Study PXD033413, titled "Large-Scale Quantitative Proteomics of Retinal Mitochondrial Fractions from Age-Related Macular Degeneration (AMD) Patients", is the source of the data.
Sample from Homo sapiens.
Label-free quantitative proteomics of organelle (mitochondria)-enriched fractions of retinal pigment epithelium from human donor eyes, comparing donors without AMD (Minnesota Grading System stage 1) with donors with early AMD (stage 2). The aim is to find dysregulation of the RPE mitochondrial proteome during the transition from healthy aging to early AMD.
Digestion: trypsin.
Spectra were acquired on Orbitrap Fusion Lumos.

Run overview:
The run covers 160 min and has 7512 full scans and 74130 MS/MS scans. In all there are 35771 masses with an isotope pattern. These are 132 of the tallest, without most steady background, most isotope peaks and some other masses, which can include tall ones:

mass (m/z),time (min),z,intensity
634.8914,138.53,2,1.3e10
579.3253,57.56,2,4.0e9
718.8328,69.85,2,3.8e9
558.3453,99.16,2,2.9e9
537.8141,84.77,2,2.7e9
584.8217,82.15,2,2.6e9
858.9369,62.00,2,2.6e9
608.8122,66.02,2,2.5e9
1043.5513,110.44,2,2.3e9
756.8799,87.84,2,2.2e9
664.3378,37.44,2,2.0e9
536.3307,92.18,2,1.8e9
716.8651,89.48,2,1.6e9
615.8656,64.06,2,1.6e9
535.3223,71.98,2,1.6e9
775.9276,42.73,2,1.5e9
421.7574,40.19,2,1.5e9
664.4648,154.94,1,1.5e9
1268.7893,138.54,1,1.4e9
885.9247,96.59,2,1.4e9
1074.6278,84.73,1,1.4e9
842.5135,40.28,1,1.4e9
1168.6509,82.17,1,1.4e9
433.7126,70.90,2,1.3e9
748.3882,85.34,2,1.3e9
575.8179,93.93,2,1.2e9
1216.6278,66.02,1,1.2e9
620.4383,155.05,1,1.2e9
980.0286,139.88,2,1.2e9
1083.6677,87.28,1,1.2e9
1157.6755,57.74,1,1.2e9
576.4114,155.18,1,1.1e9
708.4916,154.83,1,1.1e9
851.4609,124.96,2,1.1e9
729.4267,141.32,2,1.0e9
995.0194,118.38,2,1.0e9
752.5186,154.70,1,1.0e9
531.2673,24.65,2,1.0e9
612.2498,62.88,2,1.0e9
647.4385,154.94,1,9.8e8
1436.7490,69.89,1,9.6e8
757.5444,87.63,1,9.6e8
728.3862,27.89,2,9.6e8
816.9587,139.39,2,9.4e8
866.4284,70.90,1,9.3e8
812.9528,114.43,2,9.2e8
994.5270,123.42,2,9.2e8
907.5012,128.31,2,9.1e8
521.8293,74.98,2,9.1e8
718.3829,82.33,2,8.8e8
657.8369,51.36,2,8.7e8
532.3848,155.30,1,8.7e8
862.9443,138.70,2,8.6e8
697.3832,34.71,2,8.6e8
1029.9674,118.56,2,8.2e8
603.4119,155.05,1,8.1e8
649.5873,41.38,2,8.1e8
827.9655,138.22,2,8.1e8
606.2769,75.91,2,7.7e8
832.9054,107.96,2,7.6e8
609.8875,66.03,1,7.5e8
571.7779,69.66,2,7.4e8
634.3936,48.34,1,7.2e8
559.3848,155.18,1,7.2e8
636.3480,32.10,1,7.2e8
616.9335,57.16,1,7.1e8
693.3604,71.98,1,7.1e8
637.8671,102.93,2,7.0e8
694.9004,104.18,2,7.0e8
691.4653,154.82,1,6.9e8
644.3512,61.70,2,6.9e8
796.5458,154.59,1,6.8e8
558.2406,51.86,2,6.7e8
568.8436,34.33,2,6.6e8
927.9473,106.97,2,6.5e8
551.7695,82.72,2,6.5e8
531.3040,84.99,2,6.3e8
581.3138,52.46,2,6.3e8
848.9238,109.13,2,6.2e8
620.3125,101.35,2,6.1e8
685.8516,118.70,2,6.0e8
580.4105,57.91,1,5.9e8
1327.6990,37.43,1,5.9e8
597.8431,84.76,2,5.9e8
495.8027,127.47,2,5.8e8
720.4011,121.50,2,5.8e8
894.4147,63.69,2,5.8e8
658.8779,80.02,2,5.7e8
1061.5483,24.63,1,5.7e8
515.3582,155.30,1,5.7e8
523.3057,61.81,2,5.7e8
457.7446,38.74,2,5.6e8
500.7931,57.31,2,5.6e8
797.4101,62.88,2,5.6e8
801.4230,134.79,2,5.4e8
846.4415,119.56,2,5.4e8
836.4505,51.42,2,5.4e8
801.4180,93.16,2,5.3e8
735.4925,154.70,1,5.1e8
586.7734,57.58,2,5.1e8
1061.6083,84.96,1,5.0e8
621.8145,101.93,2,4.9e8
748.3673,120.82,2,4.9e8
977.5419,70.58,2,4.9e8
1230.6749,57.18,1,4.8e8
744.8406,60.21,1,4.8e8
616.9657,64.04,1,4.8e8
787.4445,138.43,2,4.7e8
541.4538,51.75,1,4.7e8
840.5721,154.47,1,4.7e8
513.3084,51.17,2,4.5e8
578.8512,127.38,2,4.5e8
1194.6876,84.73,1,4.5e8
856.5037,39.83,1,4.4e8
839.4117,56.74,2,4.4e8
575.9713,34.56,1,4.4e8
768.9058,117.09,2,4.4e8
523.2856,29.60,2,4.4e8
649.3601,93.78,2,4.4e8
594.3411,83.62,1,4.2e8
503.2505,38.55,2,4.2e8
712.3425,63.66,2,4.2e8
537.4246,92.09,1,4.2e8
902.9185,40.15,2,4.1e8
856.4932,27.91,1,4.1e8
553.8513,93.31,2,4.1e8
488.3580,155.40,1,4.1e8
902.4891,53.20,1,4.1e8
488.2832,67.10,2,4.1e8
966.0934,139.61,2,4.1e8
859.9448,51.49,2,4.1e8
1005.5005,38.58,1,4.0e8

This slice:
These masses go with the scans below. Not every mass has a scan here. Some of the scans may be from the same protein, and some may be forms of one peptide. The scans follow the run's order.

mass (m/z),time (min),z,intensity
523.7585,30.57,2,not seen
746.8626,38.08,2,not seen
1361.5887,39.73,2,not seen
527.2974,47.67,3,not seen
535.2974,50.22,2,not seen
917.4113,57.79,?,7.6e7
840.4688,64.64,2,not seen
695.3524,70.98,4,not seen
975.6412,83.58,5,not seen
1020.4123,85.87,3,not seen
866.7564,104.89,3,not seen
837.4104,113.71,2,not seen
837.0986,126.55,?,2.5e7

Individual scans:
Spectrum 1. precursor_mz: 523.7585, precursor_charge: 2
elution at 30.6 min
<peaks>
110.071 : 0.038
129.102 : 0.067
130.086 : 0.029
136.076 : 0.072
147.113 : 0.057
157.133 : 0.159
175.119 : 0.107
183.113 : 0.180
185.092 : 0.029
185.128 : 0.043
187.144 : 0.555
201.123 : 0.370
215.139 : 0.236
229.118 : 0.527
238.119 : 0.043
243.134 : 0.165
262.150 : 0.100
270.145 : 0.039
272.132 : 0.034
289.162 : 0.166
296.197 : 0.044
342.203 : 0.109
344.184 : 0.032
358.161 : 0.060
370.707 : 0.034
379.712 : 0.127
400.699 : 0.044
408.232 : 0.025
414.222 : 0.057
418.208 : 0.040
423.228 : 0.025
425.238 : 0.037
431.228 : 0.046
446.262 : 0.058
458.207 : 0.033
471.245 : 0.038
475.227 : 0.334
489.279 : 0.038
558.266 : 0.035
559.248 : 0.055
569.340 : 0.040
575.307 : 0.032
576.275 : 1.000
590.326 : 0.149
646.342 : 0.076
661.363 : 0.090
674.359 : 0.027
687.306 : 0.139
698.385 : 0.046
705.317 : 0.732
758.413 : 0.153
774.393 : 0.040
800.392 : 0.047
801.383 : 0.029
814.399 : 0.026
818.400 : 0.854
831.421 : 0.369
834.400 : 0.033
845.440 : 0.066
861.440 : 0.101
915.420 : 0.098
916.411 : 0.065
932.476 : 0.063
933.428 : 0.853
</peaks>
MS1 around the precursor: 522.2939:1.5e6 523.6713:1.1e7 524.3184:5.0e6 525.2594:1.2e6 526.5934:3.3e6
Leading candidate: IDLETGENR
Confidence: 99%
Peak identities: 576.275 = y5, 818.400 = y7, 933.428 = y8, 705.317 = y6, 229.118 = b2, 201.123 = a2, 475.227 = y4, 215.139 = internal LE-28, 289.162 = y2, 243.134 = internal LE, 687.306 = y6-18, 342.203 = b3, 175.119 = y1, 915.420 = y8-18, 358.161 = internal DLE, 559.248 = y5-17, 800.392 = y7-18, 400.699 = y7-18^2+, 238.119 = y4^2+, 418.208 = y3, 471.245 = b4, 558.266 = y5-18, 272.132 = y2-17, 344.184 = internal LET

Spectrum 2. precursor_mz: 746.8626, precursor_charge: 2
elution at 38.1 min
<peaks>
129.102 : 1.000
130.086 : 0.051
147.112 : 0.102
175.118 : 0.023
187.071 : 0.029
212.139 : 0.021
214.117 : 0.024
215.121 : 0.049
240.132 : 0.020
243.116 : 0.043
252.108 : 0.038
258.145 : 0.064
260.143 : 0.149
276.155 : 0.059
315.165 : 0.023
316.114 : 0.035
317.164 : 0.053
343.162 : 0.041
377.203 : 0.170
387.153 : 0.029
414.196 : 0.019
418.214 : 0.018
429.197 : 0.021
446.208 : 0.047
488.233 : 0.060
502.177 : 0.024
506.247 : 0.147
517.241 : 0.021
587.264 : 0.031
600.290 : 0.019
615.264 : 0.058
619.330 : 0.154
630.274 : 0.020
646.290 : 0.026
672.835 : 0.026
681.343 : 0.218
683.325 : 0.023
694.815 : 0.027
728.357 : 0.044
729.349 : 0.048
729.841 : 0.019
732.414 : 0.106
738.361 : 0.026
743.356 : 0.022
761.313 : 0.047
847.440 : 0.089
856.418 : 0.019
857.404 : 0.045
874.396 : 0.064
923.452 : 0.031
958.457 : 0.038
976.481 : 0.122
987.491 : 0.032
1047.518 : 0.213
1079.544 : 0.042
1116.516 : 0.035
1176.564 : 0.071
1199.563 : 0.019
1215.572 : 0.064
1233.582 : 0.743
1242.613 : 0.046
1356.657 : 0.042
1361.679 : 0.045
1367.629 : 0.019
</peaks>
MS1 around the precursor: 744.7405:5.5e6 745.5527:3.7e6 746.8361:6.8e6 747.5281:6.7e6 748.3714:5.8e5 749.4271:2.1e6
Leading candidate: MKGEAEDILETEK
Confidence: 99%
Peak identities: 129.102 = y1-18, 1233.582 = y11, 681.343 = y12^2+, 1047.518 = y9, 377.203 = y3, 619.330 = y5, 260.143 = b2, 506.247 = y4, 976.481 = y8, 732.414 = y6, 147.112 = y1, 847.440 = y7, 1176.564 = y10, 1215.572 = y11-18, 874.396 = b8, 258.145 = y2-18, 488.233 = y4-18, 276.155 = y2, 317.164 = b3, 130.086 = y1-17, 761.313 = b7, 446.208 = b4, 1361.679 = y12, 243.116 = b2-17, 316.114 = internal AED, 1116.516 = b10, 387.153 = internal GEAE, 187.071 = internal GE, 646.290 = b6, 672.835 = y12-17^2+, 315.165 = internal KGE, 517.241 = b5, 429.197 = internal AEDI, 1199.563 = b11-18, 600.290 = b11-18^2+, 418.214 = a4
Another precursor seems to contribute: HNYGVGESFTVQR (2+, m/z 747.36): 175.118 = y1, 252.108 = b2, 923.452 = y8, 1079.544 = y10, 1242.613 = y11, 1356.657 = y12

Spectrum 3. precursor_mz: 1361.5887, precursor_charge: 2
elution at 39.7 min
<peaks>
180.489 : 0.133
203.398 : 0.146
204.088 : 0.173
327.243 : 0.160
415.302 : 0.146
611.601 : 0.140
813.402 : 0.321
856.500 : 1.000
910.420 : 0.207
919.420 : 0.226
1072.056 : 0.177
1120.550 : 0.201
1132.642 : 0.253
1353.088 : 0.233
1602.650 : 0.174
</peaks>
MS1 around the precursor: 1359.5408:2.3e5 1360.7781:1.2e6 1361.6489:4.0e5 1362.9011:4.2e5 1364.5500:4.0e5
Leading candidate: FTGSFDDDPDPHRDPYGEEVDRR
Confidence: 60%
Peak identities: 813.402 = y13^2+, 1353.088 = parent-17^2+, 919.420 = y15^2+, 910.420 = y15-18^2+, 1120.550 = y9, 1602.650 = b14

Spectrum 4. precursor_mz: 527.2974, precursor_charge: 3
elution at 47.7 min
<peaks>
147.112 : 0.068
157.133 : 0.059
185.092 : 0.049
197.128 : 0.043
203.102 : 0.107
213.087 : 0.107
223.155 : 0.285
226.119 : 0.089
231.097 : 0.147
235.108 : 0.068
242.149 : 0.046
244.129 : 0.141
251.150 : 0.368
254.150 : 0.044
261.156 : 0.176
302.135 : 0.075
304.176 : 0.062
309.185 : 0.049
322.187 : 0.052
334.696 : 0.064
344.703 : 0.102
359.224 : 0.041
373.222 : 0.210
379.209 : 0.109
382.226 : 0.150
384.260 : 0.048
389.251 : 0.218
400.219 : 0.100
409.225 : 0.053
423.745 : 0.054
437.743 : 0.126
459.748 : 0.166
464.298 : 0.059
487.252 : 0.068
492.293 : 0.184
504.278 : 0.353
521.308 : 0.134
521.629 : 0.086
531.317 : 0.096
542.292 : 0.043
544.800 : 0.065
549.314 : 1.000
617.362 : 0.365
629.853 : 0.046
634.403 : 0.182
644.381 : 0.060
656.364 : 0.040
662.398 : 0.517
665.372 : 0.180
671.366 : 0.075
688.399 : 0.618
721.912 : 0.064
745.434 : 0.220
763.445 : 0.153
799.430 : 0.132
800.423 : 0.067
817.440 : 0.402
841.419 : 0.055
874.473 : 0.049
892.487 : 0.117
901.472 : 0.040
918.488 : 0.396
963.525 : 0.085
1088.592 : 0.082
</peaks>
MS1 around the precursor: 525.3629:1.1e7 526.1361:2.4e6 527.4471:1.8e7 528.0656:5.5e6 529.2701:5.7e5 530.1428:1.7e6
Leading candidate: HLAGLGLTEAIDKNK
Confidence: 99%
Peak identities: 549.314 = b6, 688.399 = y6, 662.398 = b7, 817.440 = y7, 918.488 = y8, 251.150 = b2, 617.362 = y5, 504.278 = y4, 223.155 = a2, 745.434 = b8-18, 389.251 = y3, 373.222 = b8-18^2+, 492.293 = b5, 634.403 = a7, 665.372 = y13^2+, 261.156 = y2, 459.748 = y8^2+, 763.445 = b8, 382.226 = b8^2+, 231.097 = internal TE, 244.129 = y2-17, 799.430 = y7-18, 437.743 = b9-18^2+, 892.487 = b9, 379.209 = b4, 203.102 = internal TE-28, 213.087 = internal TE-18, 344.703 = y6^2+, 400.219 = y7-18^2+, 963.525 = b10, 1088.592 = y10, 302.135 = internal TEA, 671.366 = y6-17, 487.252 = y4-17, 147.112 = y1, 544.800 = y10^2+, 721.912 = y14^2+, 304.176 = b3-18, 644.381 = b7-18, 464.298 = a5, 409.225 = y7^2+, 322.187 = b3, 309.185 = y5^2+, 874.473 = b9-18, 629.853 = y12^2+, 242.149 = internal LAG, 656.364 = y13-18^2+

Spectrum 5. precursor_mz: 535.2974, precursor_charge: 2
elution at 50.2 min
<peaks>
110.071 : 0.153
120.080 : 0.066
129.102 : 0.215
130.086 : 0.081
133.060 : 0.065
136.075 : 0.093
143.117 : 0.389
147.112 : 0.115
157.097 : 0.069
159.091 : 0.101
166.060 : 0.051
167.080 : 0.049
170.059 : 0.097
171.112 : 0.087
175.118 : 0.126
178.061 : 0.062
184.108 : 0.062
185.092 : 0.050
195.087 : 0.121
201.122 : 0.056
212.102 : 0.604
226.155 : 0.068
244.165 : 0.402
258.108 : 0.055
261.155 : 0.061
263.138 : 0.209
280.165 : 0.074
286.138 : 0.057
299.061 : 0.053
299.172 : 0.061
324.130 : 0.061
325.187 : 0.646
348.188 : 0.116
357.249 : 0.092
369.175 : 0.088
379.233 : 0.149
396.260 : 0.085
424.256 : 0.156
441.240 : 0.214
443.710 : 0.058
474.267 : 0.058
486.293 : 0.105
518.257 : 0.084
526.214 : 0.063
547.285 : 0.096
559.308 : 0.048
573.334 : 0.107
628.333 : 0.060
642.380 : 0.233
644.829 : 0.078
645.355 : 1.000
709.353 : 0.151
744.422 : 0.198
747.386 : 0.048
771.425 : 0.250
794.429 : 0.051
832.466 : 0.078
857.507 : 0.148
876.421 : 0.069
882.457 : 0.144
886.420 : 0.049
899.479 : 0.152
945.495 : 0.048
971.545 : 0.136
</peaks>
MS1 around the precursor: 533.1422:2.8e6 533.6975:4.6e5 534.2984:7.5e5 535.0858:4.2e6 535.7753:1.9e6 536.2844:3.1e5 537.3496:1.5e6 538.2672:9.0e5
Leading candidate: GLQEGVELPK
Confidence: 99%
Peak identities: 244.165 = y2, 143.117 = a2, 771.425 = y7, 642.380 = y6, 129.102 = y1-18, 441.240 = y8-18^2+, 899.479 = y8, 882.457 = y8-17, 147.112 = y1, 486.293 = y4, 357.249 = y3, 171.112 = b2, 130.086 = y1-17, 226.155 = y2-18, 299.172 = b3, 286.138 = internal EGV

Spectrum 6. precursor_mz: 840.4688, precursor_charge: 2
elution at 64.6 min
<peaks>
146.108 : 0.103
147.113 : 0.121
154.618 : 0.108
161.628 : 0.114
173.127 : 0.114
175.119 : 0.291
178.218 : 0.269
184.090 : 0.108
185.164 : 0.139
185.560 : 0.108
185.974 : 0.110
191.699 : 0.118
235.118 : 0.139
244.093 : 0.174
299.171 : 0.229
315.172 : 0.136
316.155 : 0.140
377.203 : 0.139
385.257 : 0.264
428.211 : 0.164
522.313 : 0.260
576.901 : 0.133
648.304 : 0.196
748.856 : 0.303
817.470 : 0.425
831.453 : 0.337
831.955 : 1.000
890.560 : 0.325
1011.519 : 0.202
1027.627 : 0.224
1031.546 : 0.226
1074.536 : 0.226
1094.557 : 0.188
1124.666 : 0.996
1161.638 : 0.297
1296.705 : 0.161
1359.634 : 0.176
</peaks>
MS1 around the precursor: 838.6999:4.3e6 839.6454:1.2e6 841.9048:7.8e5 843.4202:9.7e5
Leading candidate: QGLEQPHGLVVHPLR
Confidence: 99%
Peak identities: 831.955 = parent-17^2+, 1124.666 = y10, 831.453 = parent-18^2+, 890.560 = y8, 175.119 = y1, 385.257 = y3, 522.313 = y4, 299.171 = b3, 1027.627 = y9, 428.211 = b4, 235.118 = internal PH

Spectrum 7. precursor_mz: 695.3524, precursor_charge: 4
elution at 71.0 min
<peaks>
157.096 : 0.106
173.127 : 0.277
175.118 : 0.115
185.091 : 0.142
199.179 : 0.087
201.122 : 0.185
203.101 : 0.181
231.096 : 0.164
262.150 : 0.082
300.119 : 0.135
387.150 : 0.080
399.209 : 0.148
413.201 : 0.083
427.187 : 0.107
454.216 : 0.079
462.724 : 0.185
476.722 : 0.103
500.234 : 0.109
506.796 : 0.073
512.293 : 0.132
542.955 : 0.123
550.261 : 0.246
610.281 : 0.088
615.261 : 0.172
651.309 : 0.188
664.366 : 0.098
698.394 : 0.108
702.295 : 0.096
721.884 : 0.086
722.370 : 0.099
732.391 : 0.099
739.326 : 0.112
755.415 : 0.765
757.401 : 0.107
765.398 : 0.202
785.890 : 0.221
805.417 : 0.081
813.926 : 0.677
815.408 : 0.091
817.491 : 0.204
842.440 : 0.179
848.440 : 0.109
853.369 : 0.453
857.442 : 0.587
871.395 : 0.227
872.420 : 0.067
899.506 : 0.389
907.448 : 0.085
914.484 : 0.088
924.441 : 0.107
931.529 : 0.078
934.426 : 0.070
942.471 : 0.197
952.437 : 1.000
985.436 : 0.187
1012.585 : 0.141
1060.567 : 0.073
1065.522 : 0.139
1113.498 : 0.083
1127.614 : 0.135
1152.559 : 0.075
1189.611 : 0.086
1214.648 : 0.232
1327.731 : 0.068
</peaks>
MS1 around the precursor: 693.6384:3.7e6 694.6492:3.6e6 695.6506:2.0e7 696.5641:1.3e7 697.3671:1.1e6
Leading candidate: not identified

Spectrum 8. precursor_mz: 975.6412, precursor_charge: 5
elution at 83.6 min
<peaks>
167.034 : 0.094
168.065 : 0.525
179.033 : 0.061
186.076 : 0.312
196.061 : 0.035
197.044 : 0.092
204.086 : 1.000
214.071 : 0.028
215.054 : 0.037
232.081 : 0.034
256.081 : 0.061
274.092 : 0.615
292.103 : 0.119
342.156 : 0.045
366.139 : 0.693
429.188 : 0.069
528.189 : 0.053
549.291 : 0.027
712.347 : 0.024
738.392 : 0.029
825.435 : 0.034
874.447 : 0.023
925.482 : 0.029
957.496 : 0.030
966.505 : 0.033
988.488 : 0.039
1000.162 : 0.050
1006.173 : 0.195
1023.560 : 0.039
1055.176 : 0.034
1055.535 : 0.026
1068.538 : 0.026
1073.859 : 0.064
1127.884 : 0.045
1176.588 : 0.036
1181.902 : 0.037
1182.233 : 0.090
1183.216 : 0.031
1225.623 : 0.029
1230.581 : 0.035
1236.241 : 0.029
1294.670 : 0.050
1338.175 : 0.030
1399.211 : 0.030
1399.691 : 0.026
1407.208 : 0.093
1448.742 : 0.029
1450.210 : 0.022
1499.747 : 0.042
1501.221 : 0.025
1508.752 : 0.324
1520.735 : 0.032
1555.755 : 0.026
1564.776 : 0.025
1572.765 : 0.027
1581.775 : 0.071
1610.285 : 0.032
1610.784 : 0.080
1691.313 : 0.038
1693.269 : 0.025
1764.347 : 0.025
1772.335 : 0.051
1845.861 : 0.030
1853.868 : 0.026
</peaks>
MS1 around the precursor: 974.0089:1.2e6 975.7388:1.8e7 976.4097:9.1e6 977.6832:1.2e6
Leading candidate: FGHSPLVN[Glycan:HexNAc4Hex5Fuc1NeuAc1]LTGGLSHASDVVLYHQHK selected as M+1
Confidence: 90%
Peak identities: 204.086 = HexNAc, 366.139 = HexHexNAc, 274.092 = NeuAc-H2O, 168.065 = HexNAc-2H2O, 1508.752 = Y1^2+, 186.076 = HexNAc-H2O, 1006.173 = Y1^3+, 292.103 = NeuAc, 1407.208 = Y0^2+, 1182.233 = Y4^3+ isotope, 1610.784 = Y2^2+ isotope, 1581.775 = Y1+Fuc^2+, 429.188 = b4, 1073.859 = Y2^3+, 528.189 = Hex2HexNAc, 1772.335 = Y4^2+, 342.156 = b3, 1127.884 = Y3^3+, 1499.747 = b15-18, 1023.560 = y8, 1691.313 = Y3^2+, 1181.902 = Y4^3+, 825.435 = y6, 1610.285 = Y2^2+, 1520.735 = y13, 1225.623 = y10, 738.392 = b7, 549.291 = y4, 712.347 = y5, 874.447 = y16^2+

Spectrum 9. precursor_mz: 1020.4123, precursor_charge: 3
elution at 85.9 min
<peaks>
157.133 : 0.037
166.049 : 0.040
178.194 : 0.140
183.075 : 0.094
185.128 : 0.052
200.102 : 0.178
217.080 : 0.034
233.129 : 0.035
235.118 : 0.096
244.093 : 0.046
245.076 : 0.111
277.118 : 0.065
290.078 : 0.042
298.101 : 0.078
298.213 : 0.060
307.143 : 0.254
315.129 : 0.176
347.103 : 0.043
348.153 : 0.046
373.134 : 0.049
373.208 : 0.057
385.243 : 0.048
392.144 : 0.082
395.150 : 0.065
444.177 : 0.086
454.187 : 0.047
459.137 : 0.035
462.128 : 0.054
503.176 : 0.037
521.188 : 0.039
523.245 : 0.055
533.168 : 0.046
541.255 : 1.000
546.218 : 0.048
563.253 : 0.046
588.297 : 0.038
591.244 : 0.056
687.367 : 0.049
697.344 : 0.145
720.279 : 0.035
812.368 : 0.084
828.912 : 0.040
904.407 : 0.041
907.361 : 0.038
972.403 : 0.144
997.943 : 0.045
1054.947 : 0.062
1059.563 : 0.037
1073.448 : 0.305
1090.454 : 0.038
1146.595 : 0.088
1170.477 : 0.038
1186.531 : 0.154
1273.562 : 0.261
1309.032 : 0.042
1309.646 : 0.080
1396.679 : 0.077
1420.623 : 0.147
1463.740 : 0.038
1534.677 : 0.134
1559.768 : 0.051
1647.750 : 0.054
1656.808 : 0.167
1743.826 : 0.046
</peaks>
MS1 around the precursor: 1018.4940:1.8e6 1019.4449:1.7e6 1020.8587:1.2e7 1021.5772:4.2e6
Leading candidate: AQDEFEC[Carbamidomethyl]AN[Deamidated]GEC[Carbamidomethyl]INFSLTC[Carbamidomethyl]DGVPHC[Carbamidomethyl]K
Confidence: 95%
Peak identities: 541.255 = y4, 1073.448 = y9, 1273.562 = y11, 307.143 = y2, 200.102 = b2, 315.129 = b3, 1186.531 = y10, 1420.623 = y12, 697.344 = y6, 972.403 = y8, 1534.677 = y13, 245.076 = internal DE, 235.118 = internal PH, 183.075 = b2-17, 444.177 = b4, 812.368 = y7, 392.144 = internal DEF, 298.101 = b3-17, 395.150 = internal PHC[Carbamidomethyl], 277.118 = internal EF, 1054.947 = y18^2+, 591.244 = b5, 523.245 = y4-18, 462.128 = internal N[Deamidated]GEC[Carbamidomethyl], 1647.750 = y14, 373.134 = internal QDE, 244.093 = internal QD, 347.103 = internal C[Carbamidomethyl]AN[Deamidated], 290.078 = internal EC[Carbamidomethyl], 904.407 = y15^2+, 521.188 = internal DEFE, 1090.454 = y19^2+, 1170.477 = y20^2+, 720.279 = b6, 217.080 = internal DE-28

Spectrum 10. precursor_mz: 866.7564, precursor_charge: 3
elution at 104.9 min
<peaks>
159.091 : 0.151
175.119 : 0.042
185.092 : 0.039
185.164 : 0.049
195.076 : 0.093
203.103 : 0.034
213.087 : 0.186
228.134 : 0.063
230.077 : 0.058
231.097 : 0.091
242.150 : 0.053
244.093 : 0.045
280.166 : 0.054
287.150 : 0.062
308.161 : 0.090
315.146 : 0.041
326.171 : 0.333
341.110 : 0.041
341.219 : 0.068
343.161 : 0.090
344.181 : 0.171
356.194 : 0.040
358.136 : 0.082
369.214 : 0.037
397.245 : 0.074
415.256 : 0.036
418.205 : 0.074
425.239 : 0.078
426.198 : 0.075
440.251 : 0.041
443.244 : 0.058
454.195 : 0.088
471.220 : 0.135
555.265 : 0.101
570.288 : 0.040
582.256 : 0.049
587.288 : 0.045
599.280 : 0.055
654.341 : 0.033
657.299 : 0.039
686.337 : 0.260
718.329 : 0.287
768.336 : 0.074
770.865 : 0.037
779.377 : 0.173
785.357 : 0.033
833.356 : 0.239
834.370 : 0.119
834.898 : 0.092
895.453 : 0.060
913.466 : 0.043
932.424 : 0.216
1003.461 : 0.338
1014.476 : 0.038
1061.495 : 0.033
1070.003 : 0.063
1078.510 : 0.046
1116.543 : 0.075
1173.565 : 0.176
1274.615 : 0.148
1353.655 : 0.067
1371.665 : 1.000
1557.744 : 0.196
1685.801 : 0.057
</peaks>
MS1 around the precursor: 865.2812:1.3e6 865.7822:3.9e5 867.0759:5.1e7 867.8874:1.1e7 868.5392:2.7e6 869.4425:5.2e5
Leading candidate: ETLVQDNIQWPTGLAVDYHNER
Confidence: 99%
Peak identities: 1371.665 = y12, 1003.461 = y8, 326.171 = b3-18, 718.329 = y5, 686.337 = b6, 833.356 = y6, 932.424 = y7, 1557.744 = y13, 213.087 = b2-18, 1173.565 = y10, 779.377 = y13^2+, 344.181 = b3, 159.091 = imm W, 1274.615 = y11, 471.220 = internal QDNI, 555.265 = y4, 834.898 = y14-17^2+, 231.097 = b2, 343.161 = internal VQD, 358.136 = internal QDN, 425.239 = b4-18, 1116.543 = y9, 418.205 = y3, 341.219 = internal LVQ, 1353.655 = y12-18, 1070.003 = y18-17^2+, 228.134 = internal VQ, 287.150 = internal QW-28, 895.453 = b8-18, 230.077 = internal DN, 1685.801 = y14, 242.150 = internal IQ, 1078.510 = y18^2+, 587.288 = y10^2+, 244.093 = internal QD, 913.466 = b8, 175.119 = y1, 440.251 = internal PTGLA, 315.146 = internal QW, 356.194 = internal NIQ, 1014.476 = y17^2+, 369.214 = internal PTGL, 770.865 = y13-17^2+, 203.103 = a2

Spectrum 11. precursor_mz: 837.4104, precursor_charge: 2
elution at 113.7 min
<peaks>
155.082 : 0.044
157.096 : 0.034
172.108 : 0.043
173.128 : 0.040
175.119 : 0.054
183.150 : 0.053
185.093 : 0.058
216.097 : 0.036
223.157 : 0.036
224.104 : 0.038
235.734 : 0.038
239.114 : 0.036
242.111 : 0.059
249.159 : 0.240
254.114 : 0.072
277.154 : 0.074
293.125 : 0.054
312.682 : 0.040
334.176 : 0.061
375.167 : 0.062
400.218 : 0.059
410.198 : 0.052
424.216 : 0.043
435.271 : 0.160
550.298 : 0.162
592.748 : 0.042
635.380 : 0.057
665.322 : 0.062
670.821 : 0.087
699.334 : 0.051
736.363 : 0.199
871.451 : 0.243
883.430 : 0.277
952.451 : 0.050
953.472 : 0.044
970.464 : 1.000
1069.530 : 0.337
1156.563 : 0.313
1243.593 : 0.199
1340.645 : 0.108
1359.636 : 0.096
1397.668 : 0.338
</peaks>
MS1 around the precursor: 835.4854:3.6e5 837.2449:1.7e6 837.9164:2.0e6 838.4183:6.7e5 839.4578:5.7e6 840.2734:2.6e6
Leading candidate: LYGPSSVSFADDFVR[Methyl]
Confidence: 35%
Next best: LYGPSSVSFADD[Methyl]FVR - 35%
Peak identities, taking the likeliest candidate: 970.464 = y8, 1397.668 = y13, 1069.530 = y9, 1156.563 = y10, 883.430 = y7, 249.159 = a2, 736.363 = y6, 1243.593 = y11, 550.298 = y4, 435.271 = y3, 1340.645 = y12, 670.821 = y12^2+, 277.154 = b2, 665.322 = y5, 334.176 = b3, 242.111 = internal GPS, 185.093 = internal PS, 699.334 = y13^2+, 952.451 = y8-18, 155.082 = internal GP, 172.108 = y1-17, 224.104 = internal GPS-18, 157.096 = internal PS-28

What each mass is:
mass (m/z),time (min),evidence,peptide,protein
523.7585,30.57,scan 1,IDLETGENR,LRP1
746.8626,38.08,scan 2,MKGEAEDILETEK,PLGRKT
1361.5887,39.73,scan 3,FTGSFDDDPDPHRDPYGEEVDRR (uncertain),"SEC16A, if the peptide is right"
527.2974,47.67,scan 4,HLAGLGLTEAIDKNK,SERPINH1
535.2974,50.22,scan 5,GLQEGVELPK,NKIRAS1
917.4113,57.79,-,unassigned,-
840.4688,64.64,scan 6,QGLEQPHGLVVHPLR,LRP1
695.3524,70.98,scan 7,unassigned,-
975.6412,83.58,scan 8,FGHSPLVN[Glycan:HexNAc4Hex5Fuc1NeuAc1]LTGGLSHASDVVLYHQHK selected as M+1,LRP1
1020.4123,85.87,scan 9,AQDEFEC[Carbamidomethyl]AN[Deamidated]GEC[Carbamidomethyl]INFSLTC[Carbamidomethyl]DGVPHC[Carbamidomethyl]K,LRP1
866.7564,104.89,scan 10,ETLVQDNIQWPTGLAVDYHNER,LRP1
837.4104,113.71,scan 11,LYGPSSVSFADDFVR[Methyl] (only a guess),"SERPINH1, if the peptide is right"
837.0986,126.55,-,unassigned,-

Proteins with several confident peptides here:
- Scans 1, 6, 8, 9 and 10: 5 peptides of Prolow-density lipoprotein receptor-related protein 1 (LRP1, Q07954). These scans cover residues 1699-1713, 2079-2087, 2526-2551, 4037-4058 and 4118-4143 of its 4544 residues.